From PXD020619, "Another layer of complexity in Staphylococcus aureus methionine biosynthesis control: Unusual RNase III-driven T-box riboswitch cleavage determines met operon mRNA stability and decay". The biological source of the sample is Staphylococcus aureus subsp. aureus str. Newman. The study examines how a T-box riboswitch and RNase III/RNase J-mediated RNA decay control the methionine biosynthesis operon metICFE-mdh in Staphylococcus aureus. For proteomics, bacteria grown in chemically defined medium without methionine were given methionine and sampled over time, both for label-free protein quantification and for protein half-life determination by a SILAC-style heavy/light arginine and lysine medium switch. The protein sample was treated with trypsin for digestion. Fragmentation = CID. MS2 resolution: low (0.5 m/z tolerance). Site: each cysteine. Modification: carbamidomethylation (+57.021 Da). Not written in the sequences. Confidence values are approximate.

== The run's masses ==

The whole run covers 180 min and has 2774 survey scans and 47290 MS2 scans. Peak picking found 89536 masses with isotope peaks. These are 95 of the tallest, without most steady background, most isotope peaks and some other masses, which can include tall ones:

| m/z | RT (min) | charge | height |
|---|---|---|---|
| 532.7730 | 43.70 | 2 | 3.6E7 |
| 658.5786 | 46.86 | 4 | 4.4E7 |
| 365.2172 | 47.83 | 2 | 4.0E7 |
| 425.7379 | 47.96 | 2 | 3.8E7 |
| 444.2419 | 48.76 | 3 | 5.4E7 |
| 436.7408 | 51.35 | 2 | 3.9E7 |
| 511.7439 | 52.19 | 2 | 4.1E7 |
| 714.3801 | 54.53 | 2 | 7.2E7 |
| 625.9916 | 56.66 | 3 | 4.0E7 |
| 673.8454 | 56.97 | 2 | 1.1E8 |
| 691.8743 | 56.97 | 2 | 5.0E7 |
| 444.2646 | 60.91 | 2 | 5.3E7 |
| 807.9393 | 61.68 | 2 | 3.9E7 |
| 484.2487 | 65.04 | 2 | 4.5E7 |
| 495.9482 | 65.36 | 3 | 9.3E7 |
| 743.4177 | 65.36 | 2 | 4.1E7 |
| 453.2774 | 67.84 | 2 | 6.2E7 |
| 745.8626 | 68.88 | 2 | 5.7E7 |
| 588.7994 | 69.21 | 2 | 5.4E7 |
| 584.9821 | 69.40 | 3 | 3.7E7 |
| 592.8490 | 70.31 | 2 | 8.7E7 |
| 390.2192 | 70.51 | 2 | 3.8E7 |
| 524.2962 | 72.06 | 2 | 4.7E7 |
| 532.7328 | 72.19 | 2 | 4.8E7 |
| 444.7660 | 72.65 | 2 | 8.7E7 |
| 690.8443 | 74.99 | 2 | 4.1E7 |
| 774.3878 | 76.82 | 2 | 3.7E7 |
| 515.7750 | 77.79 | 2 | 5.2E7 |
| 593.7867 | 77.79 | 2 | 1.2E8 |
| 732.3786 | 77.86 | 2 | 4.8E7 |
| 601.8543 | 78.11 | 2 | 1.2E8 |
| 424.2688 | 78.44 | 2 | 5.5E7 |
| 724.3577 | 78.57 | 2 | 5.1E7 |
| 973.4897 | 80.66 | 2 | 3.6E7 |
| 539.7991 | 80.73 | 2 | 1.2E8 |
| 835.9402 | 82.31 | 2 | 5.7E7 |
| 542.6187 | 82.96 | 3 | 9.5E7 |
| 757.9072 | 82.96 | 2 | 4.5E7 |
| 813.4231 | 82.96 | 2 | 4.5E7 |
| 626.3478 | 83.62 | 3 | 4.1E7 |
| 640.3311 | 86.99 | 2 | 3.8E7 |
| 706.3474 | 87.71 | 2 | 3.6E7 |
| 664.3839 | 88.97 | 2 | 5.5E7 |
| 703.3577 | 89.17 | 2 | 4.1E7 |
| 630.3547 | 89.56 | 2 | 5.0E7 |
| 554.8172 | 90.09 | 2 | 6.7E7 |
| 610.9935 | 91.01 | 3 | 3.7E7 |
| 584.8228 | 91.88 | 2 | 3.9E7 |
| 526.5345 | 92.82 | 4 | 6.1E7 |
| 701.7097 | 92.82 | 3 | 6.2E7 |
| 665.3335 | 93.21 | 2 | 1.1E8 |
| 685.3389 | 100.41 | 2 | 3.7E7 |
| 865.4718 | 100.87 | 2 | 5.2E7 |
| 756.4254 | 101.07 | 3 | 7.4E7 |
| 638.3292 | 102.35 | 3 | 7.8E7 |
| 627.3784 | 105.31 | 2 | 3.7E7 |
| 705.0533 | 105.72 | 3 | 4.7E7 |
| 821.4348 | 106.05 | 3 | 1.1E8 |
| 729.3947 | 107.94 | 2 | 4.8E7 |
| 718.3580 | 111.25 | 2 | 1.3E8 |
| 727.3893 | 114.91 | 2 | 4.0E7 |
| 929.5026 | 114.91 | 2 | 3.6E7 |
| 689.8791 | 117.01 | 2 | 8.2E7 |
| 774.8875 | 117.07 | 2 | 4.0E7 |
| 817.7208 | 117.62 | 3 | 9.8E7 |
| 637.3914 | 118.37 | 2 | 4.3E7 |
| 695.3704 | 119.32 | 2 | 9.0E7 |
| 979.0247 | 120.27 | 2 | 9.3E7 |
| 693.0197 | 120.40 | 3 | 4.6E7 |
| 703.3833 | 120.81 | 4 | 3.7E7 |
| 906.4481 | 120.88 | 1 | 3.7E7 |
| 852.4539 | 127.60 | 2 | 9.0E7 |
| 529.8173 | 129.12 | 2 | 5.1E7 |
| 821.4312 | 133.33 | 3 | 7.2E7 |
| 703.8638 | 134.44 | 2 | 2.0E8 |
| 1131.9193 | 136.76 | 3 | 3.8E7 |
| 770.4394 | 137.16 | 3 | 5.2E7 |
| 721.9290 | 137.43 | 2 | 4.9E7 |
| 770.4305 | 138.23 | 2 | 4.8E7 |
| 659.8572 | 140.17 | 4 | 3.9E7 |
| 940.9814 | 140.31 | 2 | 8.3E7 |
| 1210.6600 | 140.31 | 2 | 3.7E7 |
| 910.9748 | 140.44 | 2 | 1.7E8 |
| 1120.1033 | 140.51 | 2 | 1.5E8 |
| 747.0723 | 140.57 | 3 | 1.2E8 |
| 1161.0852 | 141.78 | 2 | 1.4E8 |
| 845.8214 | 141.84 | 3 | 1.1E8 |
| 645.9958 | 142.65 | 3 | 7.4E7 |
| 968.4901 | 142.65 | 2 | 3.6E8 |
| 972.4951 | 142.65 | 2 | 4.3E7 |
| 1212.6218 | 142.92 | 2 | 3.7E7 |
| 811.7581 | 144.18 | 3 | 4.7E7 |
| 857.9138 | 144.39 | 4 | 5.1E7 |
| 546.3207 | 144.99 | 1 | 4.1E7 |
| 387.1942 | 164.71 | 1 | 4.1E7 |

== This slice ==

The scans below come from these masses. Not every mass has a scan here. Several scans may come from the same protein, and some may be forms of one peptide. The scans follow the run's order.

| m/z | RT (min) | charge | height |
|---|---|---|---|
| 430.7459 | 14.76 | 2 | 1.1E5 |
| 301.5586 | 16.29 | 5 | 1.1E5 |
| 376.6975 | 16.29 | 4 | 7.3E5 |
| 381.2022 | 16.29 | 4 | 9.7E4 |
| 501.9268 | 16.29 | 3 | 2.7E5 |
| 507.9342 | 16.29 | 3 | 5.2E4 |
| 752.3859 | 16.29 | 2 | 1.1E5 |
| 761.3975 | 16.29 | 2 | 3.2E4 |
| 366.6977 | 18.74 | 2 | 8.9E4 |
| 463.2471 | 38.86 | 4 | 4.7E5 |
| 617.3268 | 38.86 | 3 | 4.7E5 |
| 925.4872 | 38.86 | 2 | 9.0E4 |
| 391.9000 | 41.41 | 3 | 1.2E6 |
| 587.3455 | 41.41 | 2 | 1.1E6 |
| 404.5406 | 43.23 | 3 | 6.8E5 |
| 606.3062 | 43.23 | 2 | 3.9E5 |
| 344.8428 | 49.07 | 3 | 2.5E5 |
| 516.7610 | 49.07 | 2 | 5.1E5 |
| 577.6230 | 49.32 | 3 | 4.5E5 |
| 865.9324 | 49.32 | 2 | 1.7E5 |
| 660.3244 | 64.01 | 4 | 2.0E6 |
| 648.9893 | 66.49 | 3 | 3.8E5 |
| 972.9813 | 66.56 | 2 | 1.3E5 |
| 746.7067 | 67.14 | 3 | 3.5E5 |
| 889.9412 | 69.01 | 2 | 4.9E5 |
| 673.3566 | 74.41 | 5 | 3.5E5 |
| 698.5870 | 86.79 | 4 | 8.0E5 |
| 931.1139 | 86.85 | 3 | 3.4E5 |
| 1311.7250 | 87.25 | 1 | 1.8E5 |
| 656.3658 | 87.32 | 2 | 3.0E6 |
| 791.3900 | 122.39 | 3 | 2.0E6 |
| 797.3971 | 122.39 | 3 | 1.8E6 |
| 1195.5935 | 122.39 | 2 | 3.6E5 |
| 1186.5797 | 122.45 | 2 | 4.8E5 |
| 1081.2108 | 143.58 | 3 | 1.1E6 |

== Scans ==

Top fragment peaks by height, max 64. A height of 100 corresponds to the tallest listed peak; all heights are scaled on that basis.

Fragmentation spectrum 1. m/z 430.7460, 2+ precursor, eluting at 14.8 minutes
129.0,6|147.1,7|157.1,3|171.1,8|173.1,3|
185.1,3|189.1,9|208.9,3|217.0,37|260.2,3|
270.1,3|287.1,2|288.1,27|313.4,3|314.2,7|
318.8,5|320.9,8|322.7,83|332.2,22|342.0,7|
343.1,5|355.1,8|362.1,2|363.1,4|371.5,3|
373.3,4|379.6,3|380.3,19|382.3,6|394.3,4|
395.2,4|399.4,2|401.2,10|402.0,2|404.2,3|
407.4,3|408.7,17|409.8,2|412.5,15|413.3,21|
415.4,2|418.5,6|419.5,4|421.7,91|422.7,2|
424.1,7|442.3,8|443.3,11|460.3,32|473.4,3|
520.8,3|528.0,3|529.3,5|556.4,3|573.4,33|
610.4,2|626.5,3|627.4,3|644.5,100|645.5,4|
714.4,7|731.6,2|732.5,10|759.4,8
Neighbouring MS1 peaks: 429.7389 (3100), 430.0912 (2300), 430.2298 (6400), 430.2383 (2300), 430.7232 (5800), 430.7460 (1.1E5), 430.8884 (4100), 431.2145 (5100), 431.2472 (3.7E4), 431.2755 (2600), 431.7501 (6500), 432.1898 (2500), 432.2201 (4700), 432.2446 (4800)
Peaks accounted for: 147.1 y_1+, 332.2 y_3+, 460.3 y_4+, 573.4 y_5+, 644.5 y_6+, 322.7 y_6++, 759.4 y_7+, 380.3 y_7++, 217.0 b_2+, 288.1 b_3+, 401.2 b_4+, 529.3 b_5+, 714.4 b_7+, 314.2 y_3-H2O+, 443.3 y_4-NH3+, 270.1 b_3-H2O+, 189.1 a_2+, 260.2 a_3+, 421.7 p-H2O++, 402.0 b_4+ M+1, 645.5 y_6+ M+1
Proposed sequence: TDALQGKK
Estimated confidence: 99%

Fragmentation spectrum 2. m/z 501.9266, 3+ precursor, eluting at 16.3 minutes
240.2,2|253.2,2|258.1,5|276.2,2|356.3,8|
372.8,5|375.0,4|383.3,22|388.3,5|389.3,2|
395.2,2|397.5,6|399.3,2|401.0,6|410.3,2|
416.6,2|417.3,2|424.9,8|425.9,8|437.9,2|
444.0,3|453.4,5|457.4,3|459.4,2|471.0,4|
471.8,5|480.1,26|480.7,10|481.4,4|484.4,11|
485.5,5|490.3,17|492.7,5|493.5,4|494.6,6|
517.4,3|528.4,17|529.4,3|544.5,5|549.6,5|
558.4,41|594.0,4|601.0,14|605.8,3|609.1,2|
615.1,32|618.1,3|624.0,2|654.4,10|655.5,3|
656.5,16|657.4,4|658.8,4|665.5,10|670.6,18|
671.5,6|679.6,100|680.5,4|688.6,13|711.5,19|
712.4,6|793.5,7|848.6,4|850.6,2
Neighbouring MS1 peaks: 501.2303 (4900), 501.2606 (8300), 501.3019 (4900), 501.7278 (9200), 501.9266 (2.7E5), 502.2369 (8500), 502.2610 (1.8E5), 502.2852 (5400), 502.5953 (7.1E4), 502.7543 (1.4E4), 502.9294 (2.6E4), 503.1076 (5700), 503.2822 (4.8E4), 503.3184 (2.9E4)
Peaks accounted for: 276.2 y_2+, 517.4 y_4+, 654.4 y_5+, 711.5 y_6+, 356.3 y_6++, 848.6 y_7+, 424.9 y_7++, 399.3 b_3+, 528.4 b_4+, 656.5 b_5+, 793.5 b_6+, 850.6 b_7+, 558.4 b_9++, 615.1 b_10++, 679.6 b_11++, 253.2 b_2-NH3+, 529.4 b_4+ M+1, 655.5 y_5+ M+1, 657.4 b_5+ M+1, 712.4 y_6+ M+1
Proposed sequence: LREEQHGHQIEK
Estimated confidence: 99%

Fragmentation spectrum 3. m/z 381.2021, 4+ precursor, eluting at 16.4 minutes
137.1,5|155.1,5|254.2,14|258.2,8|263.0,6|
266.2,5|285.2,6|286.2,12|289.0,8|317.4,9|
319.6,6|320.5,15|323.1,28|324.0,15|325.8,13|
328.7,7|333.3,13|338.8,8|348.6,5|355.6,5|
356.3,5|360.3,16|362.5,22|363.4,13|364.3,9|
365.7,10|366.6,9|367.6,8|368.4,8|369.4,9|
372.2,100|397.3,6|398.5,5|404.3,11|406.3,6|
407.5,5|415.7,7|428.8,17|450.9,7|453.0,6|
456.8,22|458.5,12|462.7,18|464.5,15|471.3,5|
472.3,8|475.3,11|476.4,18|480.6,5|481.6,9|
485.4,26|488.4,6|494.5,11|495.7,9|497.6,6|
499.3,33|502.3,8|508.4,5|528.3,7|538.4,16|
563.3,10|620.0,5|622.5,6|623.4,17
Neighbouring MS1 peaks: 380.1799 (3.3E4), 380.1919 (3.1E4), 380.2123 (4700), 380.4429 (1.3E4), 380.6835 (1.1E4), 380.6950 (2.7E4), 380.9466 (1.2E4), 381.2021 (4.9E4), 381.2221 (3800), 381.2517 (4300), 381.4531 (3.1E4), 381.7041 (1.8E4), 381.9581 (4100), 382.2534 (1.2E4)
Peaks accounted for: 155.1 y_1+, 397.3 y_3+, 360.3 y_6++, 428.8 y_7++, 372.2 y_9+++, 538.4 b_4+, 499.3 b_8++, 563.3 b_9++, 620.0 b_10++
Proposed sequence: LR(+10.01)EEQHGHQIEK(+8.01)
Estimated confidence: 99%

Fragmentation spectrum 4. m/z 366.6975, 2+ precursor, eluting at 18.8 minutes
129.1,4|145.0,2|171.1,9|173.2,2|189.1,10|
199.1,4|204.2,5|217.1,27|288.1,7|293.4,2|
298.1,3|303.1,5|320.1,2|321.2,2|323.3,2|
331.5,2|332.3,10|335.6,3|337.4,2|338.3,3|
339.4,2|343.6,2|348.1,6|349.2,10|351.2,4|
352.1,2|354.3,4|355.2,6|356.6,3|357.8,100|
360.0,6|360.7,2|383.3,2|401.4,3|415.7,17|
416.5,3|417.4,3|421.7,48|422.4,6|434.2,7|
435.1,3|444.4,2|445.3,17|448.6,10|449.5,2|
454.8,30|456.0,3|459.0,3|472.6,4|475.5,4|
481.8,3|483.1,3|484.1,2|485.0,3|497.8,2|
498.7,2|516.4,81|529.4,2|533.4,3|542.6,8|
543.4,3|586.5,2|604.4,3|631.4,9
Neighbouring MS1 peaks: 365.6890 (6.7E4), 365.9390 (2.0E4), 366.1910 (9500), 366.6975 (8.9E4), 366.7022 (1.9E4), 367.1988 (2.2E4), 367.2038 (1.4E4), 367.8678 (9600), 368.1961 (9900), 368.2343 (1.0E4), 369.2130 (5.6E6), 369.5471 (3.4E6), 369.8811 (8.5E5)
Compared with scan 1, the neutral mass is about 128.10 Da lighter. Shared peaks include that scan's b_2+, b_3+ and b_5+. Moved by the same mass: that scan's y_3+ to 204.2 (y_2+ here), y_4+ to 332.3 (y_3+ here), y_5+ to 445.3 (y_4+ here), y_6+ to 516.4 (y_5+ here), y_7+ to 631.4 (y_6+ here).
Peaks accounted for: 204.2 y_2+, 332.3 y_3+, 445.3 y_4+, 516.4 y_5+, 631.4 y_6+, 217.1 b_2+, 288.1 b_3+, 529.4 b_5+, 199.1 b_2-H2O+, 383.3 b_4-H2O+, 189.1 a_2+, 357.8 p-H2O++
Proposed sequence: TDALQGK
Estimated confidence: 99%

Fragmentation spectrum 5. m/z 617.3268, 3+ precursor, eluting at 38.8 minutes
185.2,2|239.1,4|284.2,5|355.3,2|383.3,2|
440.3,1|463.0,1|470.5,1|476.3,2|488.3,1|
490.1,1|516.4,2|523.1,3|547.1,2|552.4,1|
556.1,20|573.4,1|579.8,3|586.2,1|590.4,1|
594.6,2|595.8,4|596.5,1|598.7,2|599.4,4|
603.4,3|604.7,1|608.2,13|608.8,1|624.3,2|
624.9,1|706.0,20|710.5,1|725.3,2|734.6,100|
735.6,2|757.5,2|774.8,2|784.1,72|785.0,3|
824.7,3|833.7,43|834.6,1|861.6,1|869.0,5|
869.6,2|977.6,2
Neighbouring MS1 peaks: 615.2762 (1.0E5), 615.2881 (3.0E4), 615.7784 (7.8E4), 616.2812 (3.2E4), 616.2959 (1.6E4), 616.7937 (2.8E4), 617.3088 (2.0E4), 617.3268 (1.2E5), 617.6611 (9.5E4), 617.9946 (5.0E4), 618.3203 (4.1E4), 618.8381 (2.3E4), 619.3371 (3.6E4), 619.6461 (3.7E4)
Peaks accounted for: 595.8 y_11++, 624.3 y_12++, 706.0 y_13++, 734.6 y_14++, 784.1 y_15++, 523.1 y_15+++, 833.7 y_16++, 556.1 y_16+++, 869.0 y_17++, 579.8 y_17+++, 185.2 b_2+, 284.2 b_3+, 383.3 b_4+, 603.4 b_6+, 824.7 y_16-H2O++, 355.3 a_4+
Proposed sequence: IAVVGYGSQGHAHAQNLK
Estimated confidence: 99%

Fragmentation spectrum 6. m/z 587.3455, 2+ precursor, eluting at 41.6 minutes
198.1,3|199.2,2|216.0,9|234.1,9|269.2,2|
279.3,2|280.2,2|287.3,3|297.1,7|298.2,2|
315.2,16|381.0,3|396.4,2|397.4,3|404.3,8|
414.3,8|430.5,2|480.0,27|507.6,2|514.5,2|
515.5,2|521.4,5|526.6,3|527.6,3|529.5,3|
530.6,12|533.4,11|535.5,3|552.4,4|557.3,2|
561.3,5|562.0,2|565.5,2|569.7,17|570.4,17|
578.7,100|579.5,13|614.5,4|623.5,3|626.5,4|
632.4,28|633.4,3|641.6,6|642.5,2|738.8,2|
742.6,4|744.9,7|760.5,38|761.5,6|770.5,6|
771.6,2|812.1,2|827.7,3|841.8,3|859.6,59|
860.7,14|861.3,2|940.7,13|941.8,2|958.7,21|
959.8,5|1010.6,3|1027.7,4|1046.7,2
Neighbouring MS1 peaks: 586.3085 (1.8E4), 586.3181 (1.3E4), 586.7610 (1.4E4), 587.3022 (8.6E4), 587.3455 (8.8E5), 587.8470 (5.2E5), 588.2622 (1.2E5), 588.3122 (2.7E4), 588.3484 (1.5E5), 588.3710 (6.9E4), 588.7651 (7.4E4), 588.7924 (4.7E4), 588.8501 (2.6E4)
Peaks accounted for: 234.1 y_2+, 404.3 y_4+, 533.4 y_5+, 632.4 y_6+, 760.5 y_7+, 381.0 y_7++, 859.6 y_8+, 430.5 y_8++, 958.7 y_9+, 480.0 y_9++, 530.6 y_10++, 315.2 b_3+, 414.3 b_4+, 641.6 b_6+, 770.5 b_7+, 827.7 b_8+, 1027.7 b_10+, 614.5 y_6-H2O+, 198.1 b_2-H2O+, 397.4 b_4-NH3+, 623.5 b_6-H2O+, 1010.6 b_10-NH3+, 287.3 a_3+, 940.7 b_9+ or y_9-H2O+, 578.7 p-H2O++, 633.4 y_6+ M+1, 642.5 b_6+ M+1, 761.5 y_7+ M+1, 771.6 b_7+ M+1, 860.7 y_8+ M+1, 959.8 y_9+ M+1
Proposed sequence: NTVVKVEGISK
Estimated confidence: 99%

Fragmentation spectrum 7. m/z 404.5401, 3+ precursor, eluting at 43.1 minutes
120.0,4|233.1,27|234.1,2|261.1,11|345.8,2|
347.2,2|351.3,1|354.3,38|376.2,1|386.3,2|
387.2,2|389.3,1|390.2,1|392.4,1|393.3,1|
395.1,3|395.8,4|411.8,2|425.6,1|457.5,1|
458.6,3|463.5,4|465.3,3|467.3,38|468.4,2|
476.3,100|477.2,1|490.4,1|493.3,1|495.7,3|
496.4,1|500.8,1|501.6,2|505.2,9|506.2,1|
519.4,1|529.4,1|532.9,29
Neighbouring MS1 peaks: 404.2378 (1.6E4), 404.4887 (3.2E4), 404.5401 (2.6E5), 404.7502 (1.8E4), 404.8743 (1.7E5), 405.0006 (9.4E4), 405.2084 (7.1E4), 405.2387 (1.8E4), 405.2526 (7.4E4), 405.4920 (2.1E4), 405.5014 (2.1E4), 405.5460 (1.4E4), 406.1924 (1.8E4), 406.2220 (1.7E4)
Peaks accounted for: 465.3 y_4+, 354.3 y_6++, 411.8 y_7++, 476.3 y_8++, 532.9 y_9++, 261.1 b_2+, 505.2 b_4+, 467.3 y_8-H2O++, 233.1 a_2+ or y_4++, 506.2 b_4+ M+1
Proposed sequence: FIEDNKNGFK
Estimated confidence: 99%

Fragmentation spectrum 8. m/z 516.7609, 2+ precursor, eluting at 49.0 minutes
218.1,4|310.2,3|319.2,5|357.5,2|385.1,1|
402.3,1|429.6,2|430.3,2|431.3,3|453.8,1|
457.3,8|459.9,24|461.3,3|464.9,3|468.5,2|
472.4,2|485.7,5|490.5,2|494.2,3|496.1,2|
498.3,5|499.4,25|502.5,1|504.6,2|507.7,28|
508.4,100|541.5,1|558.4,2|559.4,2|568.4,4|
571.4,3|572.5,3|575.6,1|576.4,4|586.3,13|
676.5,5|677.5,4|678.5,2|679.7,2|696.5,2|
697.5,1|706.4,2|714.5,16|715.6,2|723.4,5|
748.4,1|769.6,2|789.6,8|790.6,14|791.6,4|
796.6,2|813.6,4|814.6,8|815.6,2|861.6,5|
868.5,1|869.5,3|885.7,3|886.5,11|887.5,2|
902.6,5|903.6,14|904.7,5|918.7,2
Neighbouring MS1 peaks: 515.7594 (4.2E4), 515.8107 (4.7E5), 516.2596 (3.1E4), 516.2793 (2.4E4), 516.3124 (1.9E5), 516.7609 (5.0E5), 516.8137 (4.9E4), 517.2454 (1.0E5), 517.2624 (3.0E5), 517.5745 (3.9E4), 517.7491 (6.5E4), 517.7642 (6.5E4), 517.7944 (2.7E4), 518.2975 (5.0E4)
Peaks accounted for: 310.2 y_2+, 457.3 y_3+, 586.3 y_4+, 714.5 y_5+, 861.6 y_6+, 431.3 y_6++, 459.9 y_7++, 319.2 b_3+, 576.4 b_5+, 723.4 b_6+, 886.5 b_7+, 568.4 y_4-H2O+, 558.4 b_5-H2O+, 869.5 b_7-NH3+, 507.7 p-H2O++, 715.6 y_5+ M+1, 887.5 b_7+ M+1
Proposed sequence: NGFKEFYK
Estimated confidence: 99%

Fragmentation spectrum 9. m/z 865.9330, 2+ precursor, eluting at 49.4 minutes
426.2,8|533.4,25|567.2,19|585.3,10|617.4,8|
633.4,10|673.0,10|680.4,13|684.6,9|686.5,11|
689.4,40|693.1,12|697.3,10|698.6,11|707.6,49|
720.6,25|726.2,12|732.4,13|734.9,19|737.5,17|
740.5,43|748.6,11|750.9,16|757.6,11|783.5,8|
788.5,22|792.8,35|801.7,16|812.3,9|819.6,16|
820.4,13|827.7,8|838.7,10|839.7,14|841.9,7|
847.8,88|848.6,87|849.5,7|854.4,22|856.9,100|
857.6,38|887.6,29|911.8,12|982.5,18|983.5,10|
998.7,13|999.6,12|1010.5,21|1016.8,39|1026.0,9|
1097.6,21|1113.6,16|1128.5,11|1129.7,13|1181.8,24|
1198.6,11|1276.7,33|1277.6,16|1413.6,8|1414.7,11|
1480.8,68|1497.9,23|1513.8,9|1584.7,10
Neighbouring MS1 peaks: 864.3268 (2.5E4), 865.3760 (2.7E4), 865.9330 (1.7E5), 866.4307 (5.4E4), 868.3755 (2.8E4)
Peaks accounted for: 533.4 y_5+, 689.4 y_6+, 788.5 y_7+, 887.6 y_8+, 1016.8 y_9+, 1129.7 y_10+, 673.0 y_12++, 737.5 y_13++, 1198.6 b_10+, 1497.9 b_13+, 585.3 b_5-NH3+, 697.3 b_6-H2O+, 1480.8 b_13-NH3+, 856.9 p-H2O++
Proposed sequence: QEENTIEVVRPSDSK
Estimated confidence: 99%

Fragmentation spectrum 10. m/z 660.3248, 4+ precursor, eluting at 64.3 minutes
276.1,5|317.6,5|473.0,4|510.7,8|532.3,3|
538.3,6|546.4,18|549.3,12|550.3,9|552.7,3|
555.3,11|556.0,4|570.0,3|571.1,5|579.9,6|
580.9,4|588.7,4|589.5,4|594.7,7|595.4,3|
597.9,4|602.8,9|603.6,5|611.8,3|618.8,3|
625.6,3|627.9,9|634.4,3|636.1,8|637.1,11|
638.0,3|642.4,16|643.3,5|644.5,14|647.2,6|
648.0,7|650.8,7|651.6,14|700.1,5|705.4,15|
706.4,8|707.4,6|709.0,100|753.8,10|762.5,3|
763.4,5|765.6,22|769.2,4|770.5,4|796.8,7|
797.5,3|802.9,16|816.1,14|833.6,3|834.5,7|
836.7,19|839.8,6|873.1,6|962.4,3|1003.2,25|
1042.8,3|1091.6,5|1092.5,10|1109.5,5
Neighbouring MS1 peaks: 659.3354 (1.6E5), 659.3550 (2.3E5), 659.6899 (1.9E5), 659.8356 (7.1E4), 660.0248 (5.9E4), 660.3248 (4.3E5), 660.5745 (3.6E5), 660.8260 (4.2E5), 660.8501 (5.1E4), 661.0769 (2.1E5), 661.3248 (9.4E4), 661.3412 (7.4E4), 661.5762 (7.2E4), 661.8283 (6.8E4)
Peaks accounted for: 634.4 y_5+, 644.5 y_11++, 709.0 y_12++, 816.1 y_14++, 873.1 y_15++, 802.9 y_20+++, 1109.5 b_9+, 1003.2 b_17++, 1091.6 b_9-H2O+, 1092.5 b_9-NH3+, 765.6 b_6+ or y_13++, 836.7 y_7+ or y_21+++
Proposed sequence: MTFKQEENTIEVVRPSDSKEDR
Estimated confidence: 99%

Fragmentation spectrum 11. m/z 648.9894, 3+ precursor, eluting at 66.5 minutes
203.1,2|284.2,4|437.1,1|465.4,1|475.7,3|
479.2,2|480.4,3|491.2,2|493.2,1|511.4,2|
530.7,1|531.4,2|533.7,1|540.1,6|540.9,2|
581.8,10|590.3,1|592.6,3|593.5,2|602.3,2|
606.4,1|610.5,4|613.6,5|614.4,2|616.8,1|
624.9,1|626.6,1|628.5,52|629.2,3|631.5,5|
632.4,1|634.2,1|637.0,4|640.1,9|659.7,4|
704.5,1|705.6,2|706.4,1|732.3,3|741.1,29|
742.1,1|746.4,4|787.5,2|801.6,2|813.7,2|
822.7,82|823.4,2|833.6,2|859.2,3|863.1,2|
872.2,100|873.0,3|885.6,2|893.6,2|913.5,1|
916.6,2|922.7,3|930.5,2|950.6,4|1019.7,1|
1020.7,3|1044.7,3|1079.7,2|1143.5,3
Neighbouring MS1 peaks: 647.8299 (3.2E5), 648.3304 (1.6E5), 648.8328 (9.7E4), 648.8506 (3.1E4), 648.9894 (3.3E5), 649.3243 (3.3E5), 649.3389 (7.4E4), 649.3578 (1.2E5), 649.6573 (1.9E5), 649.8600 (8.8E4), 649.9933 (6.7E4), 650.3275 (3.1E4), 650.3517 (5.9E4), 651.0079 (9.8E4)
Peaks accounted for: 631.5 y_6+, 480.4 y_9++, 659.7 y_12++, 741.1 y_13++, 822.7 y_14++, 872.2 y_15++, 581.8 y_15+++, 922.7 y_16++, 628.5 b_5+, 813.7 y_14-H2O++, 284.2 b_3-H2O+, 610.5 b_5-H2O+, 632.4 y_6+ M+1
Proposed sequence: TTVYYDQDVKTDALQGK
Estimated confidence: 99%

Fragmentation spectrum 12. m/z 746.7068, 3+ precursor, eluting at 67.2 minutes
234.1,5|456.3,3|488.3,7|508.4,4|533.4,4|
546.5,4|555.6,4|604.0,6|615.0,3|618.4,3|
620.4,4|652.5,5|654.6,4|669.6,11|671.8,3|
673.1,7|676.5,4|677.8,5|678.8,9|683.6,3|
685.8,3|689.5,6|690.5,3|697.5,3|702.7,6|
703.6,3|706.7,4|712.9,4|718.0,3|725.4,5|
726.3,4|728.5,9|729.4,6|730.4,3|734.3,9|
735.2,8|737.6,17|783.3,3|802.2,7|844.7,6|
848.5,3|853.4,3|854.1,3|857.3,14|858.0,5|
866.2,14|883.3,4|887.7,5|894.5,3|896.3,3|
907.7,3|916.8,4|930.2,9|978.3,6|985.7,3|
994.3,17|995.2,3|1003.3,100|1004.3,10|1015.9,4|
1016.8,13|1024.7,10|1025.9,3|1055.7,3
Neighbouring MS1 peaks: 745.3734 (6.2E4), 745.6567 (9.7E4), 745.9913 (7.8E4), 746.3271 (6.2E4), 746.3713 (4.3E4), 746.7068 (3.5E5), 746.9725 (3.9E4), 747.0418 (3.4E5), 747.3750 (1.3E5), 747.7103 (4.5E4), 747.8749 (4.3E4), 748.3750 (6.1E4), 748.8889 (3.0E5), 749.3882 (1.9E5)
Relative to scan 10, this peptide measures about 400.17 Da lighter. Shared peaks include that scan's b_17++. Shifted by that mass, divided by the ion's charge: that scan's y_5+ to 234.1 (y_2+ here), y_15++ to 673.1 (y_12++ here), y_20+++ to 669.6 (y_17+++ here).
Peaks accounted for: 234.1 y_2+, 533.4 y_5+, 689.5 y_6+, 887.7 y_8+, 1016.8 y_9+, 673.1 y_12++, 737.6 y_13++, 802.2 y_14++, 866.2 y_15++, 930.2 y_16++, 669.6 y_17+++, 508.4 b_4+, 894.5 b_7+, 676.5 b_11++, 1003.3 b_17++, 728.5 y_13-H2O++, 857.3 y_15-H2O++, 618.4 b_5-H2O+, 994.3 b_17-H2O++, 690.5 y_6+ M+1
Proposed sequence: MTFKQEENTIEVVRPSDSK
Estimated confidence: 99%

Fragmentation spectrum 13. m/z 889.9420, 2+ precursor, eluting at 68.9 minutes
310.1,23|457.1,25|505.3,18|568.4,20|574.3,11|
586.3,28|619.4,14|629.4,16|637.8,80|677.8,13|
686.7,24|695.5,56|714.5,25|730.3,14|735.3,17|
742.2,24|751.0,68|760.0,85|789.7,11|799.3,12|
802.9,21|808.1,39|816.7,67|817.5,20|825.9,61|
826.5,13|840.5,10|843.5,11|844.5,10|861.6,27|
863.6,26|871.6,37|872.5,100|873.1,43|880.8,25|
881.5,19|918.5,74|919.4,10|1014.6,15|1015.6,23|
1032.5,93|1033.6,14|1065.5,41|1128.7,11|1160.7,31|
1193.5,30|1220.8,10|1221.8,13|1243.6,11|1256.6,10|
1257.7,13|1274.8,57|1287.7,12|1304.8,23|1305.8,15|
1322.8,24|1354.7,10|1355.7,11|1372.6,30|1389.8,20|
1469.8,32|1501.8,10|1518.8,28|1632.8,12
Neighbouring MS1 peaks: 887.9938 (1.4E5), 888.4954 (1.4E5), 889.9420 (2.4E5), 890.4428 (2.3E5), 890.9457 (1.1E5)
Compared with scan 7, this peptide measures about 567.27 Da heavier. The peaks in common include scan 7's b_4+. Shifted by that mass, divided by the ion's charge: scan 7's y_4+ to 1032.5 (y_8+ here), y_6++ to 637.8 (y_10++ here), y_7++ to 695.5 (y_11++ here), y_8++ to 760.0 (y_12++ here), y_9++ to 816.7 (y_13++ here).
Peaks accounted for: 310.1 y_2+, 457.1 y_3+, 586.3 y_4+, 714.5 y_5+, 861.6 y_6+, 918.5 y_7+, 1032.5 y_8+, 1160.7 y_9+, 1274.8 y_10+, 637.8 y_10++, 1389.8 y_11+, 695.5 y_11++, 1518.8 y_12+, 760.0 y_12++, 816.7 y_13++, 505.3 b_4+, 619.4 b_5+, 1065.5 b_9+, 1193.5 b_10+, 1322.8 b_11+, 1469.8 b_12+, 1632.8 b_13+, 568.4 y_4-H2O+, 1014.6 y_8-H2O+, 1257.7 y_10-NH3+, 1501.8 y_12-NH3+, 730.3 b_6-NH3+, 843.5 y_6-H2O+ or b_7-H2O+, 880.8 p-H2O++, 919.4 y_7+ M+1, 1033.6 y_8+ M+1
Proposed sequence: FIEDNKNGFKEFYK
Estimated confidence: 99%

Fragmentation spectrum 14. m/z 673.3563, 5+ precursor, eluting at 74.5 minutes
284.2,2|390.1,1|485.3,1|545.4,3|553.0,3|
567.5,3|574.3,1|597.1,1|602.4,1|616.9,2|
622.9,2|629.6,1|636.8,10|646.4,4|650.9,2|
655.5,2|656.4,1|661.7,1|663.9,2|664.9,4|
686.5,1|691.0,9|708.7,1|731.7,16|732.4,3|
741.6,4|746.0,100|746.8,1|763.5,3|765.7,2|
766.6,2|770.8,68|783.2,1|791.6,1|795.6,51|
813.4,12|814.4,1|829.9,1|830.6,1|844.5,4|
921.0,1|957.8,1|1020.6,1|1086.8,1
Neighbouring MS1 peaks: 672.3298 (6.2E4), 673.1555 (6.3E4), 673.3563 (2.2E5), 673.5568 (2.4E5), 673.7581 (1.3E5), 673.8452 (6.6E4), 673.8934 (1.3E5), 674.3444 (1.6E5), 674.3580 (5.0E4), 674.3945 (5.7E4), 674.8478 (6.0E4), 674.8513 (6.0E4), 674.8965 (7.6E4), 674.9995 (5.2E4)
Peaks accounted for: 741.6 y_20+++, 795.6 b_16++
Proposed sequence: IAVVGYGSQGHAHAQNLKDNGYDVVIGIRPGR at M+1
Estimated confidence: 85%
Alternative assignments: something unlisted [15%]

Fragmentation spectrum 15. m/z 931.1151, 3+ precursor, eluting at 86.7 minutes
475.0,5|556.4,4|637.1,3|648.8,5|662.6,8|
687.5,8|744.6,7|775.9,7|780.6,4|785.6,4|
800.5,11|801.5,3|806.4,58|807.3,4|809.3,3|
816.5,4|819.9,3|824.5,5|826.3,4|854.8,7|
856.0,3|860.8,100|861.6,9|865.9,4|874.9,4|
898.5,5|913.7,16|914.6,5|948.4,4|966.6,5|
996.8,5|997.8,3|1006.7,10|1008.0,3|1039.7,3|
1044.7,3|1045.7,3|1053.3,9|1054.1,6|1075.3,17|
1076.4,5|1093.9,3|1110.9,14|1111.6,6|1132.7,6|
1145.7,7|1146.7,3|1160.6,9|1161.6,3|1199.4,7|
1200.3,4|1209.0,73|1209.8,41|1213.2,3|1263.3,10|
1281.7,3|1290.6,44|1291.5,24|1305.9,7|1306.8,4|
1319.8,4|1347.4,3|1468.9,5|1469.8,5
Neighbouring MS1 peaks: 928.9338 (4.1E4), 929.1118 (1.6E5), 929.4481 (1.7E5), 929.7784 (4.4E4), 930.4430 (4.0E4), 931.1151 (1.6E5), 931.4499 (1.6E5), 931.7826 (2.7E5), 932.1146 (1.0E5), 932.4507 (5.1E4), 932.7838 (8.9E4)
Peaks accounted for: 687.5 y_5+, 800.5 y_6+, 1044.7 y_8+, 1145.7 y_9+, 816.5 y_12++, 913.7 y_14++, 1006.7 y_16++, 1075.3 y_17++, 1110.9 y_18++, 1209.0 y_20++, 806.4 y_20+++, 1290.6 y_21++, 860.8 y_21+++, 780.6 b_7+, 966.6 b_9+, 662.6 b_12++, 1053.3 b_18++, 801.5 y_6+ M+1, 1146.7 y_9+ M+1
Proposed sequence: VIYPVAHGEGHYYCTDEIYQQLK(+8.01)
Estimated confidence: 99%

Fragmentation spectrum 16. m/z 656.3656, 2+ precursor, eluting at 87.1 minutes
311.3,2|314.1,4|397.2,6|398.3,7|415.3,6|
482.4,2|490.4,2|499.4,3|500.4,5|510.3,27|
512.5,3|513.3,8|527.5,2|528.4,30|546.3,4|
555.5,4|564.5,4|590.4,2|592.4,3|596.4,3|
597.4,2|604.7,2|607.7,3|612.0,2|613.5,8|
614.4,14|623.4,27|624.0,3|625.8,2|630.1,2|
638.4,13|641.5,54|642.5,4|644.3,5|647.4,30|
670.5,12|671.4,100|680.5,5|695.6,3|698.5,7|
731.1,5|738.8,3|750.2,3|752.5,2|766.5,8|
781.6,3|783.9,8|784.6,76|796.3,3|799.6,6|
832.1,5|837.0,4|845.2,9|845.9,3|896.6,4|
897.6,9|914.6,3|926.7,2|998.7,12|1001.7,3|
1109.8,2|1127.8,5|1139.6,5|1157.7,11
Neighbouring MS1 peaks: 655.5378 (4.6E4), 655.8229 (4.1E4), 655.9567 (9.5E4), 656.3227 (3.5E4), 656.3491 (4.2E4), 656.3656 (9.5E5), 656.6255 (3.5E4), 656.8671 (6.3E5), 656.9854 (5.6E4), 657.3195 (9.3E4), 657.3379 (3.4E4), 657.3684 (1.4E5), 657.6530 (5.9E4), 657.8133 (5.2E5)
Peaks accounted for: 311.3 y_3+, 513.3 y_5+, 614.4 y_6+, 671.4 y_7+, 784.6 y_8+, 897.6 y_9+, 998.7 y_10+, 1127.8 y_11+, 415.3 b_4+, 528.4 b_5+, 641.5 b_6+, 698.5 b_7+, 799.6 b_8+, 914.6 b_9+, 1157.7 b_12+, 596.4 y_6-H2O+, 766.5 y_8-H2O+, 397.2 b_4-H2O+, 510.3 b_5-H2O+, 623.4 b_6-H2O+, 680.5 b_7-H2O+, 781.6 b_8-H2O+, 896.6 b_9-H2O+, 1139.6 b_12-H2O+, 613.5 a_6+, 670.5 a_7+, 647.4 p-H2O++, 642.5 b_6+ M+1
Proposed sequence: ALETLLGTDSGVK(+8.01)
Estimated confidence: 99%

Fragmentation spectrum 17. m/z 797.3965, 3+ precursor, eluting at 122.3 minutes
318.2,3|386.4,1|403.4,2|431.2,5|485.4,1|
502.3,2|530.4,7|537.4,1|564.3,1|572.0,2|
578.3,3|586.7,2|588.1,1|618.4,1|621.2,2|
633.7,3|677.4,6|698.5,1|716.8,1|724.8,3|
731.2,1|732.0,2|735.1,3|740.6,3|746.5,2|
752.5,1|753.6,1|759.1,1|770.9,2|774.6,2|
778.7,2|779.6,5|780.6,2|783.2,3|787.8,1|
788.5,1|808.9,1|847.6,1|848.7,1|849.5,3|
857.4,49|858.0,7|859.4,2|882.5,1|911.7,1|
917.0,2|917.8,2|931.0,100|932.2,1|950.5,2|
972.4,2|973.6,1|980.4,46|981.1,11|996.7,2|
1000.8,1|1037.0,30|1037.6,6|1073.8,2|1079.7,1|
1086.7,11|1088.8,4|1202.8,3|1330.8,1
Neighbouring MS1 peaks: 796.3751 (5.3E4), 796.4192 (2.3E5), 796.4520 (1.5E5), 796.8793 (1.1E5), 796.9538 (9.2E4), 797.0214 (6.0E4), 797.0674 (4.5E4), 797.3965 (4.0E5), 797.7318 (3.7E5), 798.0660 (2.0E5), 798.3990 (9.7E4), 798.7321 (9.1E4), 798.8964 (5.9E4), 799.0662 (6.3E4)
Peaks accounted for: 857.4 y_15++, 931.0 y_16++, 980.4 y_17++, 1037.0 y_18++, 1086.7 y_19++, 724.8 y_19+++, 318.2 b_3+, 431.2 b_4+, 530.4 b_5+, 677.4 b_6+, 502.3 a_5+
Proposed sequence: FAVLVFPGSNCDR(+10.01)DMFNAAIK(+8.01)
Estimated confidence: 90%

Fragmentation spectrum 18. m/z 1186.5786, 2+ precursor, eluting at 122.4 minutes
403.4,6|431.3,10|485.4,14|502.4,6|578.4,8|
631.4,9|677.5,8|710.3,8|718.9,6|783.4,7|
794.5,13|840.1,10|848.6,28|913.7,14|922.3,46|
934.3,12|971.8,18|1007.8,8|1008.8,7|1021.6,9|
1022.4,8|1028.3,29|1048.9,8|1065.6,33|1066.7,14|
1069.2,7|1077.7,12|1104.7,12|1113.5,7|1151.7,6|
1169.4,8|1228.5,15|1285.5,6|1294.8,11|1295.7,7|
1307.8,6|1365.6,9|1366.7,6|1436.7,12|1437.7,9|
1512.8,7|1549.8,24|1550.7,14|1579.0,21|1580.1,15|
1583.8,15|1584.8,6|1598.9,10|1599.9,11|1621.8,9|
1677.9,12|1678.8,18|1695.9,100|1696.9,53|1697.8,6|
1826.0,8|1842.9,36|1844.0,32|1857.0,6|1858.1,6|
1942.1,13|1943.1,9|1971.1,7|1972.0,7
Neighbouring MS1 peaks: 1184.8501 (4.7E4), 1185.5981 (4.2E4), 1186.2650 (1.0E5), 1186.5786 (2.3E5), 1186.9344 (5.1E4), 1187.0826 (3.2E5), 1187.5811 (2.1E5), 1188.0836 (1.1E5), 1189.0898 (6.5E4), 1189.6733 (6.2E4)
Against scan 17, the neutral mass is about 18.03 Da lighter. The peaks in common include that scan's b_4+ and b_6+. Shifted by that mass, divided by the ion's charge: scan 17's y_15++ to 848.6, y_16++ to 922.3, y_17++ to 971.8, y_18++ to 1028.3, y_19++ to 1077.7.
Peaks accounted for: 794.5 y_7+, 1065.6 y_9+, 1598.9 y_14+, 1695.9 y_15+, 848.6 y_15++, 1842.9 y_16+, 922.3 y_16++, 1942.1 y_17+, 971.8 y_17++, 1028.3 y_18++, 1077.7 y_19++, 431.3 b_4+, 677.5 b_6+, 1307.8 b_12+, 1579.0 b_14+, 1857.0 b_16+, 1971.1 b_17+, 1021.6 b_18++, 1436.7 y_12-H2O+, 718.9 y_12-H2O++, 1677.9 y_15-H2O+, 1678.8 y_15-NH3+, 1826.0 y_16-NH3+, 403.4 a_4+, 502.4 a_5+, 1066.7 y_9+ M+1, 1437.7 y_12-H2O+ M+1, 1580.1 b_14+ M+1, 1599.9 y_14+ M+1, 1696.9 y_15+ M+1, 1844.0 y_16+ M+1, 1858.1 b_16+ M+1, 1943.1 y_17+ M+1, 1972.0 b_17+ M+1
Proposed sequence: FAVLVFPGSNCDRDMFNAAIK
Estimated confidence: 99%

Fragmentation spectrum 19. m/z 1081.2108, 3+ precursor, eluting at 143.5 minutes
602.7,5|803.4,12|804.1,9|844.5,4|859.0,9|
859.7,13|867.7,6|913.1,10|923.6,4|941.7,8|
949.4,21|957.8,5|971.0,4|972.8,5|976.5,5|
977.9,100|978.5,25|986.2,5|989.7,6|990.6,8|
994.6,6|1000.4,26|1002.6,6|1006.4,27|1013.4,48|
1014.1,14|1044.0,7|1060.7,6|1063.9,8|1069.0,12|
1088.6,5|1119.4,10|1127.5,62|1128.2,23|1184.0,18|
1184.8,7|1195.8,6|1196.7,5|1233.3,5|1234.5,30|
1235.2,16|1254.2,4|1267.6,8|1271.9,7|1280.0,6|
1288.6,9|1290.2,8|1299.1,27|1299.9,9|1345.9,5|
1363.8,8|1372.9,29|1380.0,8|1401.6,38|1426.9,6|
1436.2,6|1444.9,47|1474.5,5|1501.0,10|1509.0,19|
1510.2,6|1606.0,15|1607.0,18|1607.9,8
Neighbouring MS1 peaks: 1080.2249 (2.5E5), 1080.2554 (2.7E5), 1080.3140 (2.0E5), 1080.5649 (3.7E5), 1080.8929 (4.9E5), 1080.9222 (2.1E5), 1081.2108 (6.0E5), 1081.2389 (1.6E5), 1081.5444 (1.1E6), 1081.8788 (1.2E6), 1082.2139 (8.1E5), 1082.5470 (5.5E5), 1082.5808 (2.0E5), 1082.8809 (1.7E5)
Peaks accounted for: 1195.8 y_9+, 1380.0 y_11+, 1606.0 y_13+, 949.4 y_15++, 977.9 y_16++, 1013.4 y_17++, 1127.5 y_19++, 1184.0 y_20++, 1234.5 y_21++, 1299.1 y_22++, 989.7 b_9+, 1088.6 b_10+, 1345.9 b_13+, 1509.0 y_12+ or b_14+, 1196.7 y_9+ M+1, 1607.0 y_13+ M+1
Proposed sequence: LIQSGFETLVEAGYQPELAYFEVLHEMK
Estimated confidence: 90%

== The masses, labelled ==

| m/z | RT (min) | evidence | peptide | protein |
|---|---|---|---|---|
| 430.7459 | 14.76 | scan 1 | TDALQGKK | ilvC |
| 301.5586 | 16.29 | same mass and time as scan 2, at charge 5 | LREEQHGHQIEK | ilvC |
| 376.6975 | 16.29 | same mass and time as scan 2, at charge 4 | LREEQHGHQIEK | ilvC |
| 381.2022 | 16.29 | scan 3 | LR(+10.01)EEQHGHQIEK(+8.01) | ilvC |
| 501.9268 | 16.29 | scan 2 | LREEQHGHQIEK | ilvC |
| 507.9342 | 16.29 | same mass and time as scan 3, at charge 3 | LR(+10.01)EEQHGHQIEK(+8.01) | ilvC |
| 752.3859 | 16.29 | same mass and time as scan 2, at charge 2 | LREEQHGHQIEK | ilvC |
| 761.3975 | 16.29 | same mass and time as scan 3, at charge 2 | LR(+10.01)EEQHGHQIEK(+8.01) | ilvC |
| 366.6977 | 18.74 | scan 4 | TDALQGK | ilvC |
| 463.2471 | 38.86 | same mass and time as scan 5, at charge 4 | IAVVGYGSQGHAHAQNLK | ilvC |
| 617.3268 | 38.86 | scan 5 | IAVVGYGSQGHAHAQNLK | ilvC |
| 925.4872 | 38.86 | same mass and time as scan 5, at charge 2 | IAVVGYGSQGHAHAQNLK | ilvC |
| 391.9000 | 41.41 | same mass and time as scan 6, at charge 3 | NTVVKVEGISK | rplF |
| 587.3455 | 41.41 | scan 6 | NTVVKVEGISK | rplF |
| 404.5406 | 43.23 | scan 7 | FIEDNKNGFK | ilvC |
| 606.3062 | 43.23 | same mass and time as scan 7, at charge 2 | FIEDNKNGFK | ilvC |
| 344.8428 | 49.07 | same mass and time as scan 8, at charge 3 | NGFKEFYK | ilvC |
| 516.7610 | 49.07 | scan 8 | NGFKEFYK | ilvC |
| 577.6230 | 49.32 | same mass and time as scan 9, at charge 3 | QEENTIEVVRPSDSK | rplF |
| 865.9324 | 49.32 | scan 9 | QEENTIEVVRPSDSK | rplF |
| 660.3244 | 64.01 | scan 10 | MTFKQEENTIEVVRPSDSKEDR | rplF |
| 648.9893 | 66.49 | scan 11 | TTVYYDQDVKTDALQGK | ilvC |
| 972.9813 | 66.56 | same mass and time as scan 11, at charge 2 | TTVYYDQDVKTDALQGK | ilvC |
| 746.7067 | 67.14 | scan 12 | MTFKQEENTIEVVRPSDSK | rplF |
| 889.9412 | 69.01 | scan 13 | FIEDNKNGFKEFYK | ilvC |
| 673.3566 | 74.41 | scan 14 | IAVVGYGSQGHAHAQNLKDNGYDVVIGIRPGR at M+1 | ilvC |
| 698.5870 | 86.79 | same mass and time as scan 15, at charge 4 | VIYPVAHGEGHYYCTDEIYQQLK(+8.01) | purQ |
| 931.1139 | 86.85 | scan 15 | VIYPVAHGEGHYYCTDEIYQQLK(+8.01) | purQ |
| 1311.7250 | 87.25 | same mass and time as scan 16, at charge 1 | ALETLLGTDSGVK(+8.01) | purQ |
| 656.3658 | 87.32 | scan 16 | ALETLLGTDSGVK(+8.01) | purQ |
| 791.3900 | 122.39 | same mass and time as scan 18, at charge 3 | FAVLVFPGSNCDRDMFNAAIK | purQ |
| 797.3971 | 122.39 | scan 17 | FAVLVFPGSNCDR(+10.01)DMFNAAIK(+8.01) | purQ |
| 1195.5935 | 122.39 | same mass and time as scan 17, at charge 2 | FAVLVFPGSNCDR(+10.01)DMFNAAIK(+8.01) | purQ |
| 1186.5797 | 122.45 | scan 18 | FAVLVFPGSNCDRDMFNAAIK | purQ |
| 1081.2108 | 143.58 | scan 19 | LIQSGFETLVEAGYQPELAYFEVLHEMK | ilvC |

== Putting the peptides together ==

- Scans 1, 2, 3, 4, 5, 7, 8, 11, 13, 14 and 19: 10 peptides of Ketol-acid reductoisomerase (NADP(+)) (ilvC, A6QIQ2). These scans cover residues 2-51, 205-232 and 290-315 of its 334 residues.
- Scans 6, 9, 10 and 12: 4 peptides of Large ribosomal subunit protein uL6 (rplF, A6QJ77). These scans cover residues 41-62 and 128-138 of its 178 residues.
- Scans 15, 16, 17 and 18: 3 peptides of Phosphoribosylformylglycinamidine synthase subunit PurQ (purQ, P65904). These scans cover residues 3-23, 135-157 and 197-209 of its 223 residues.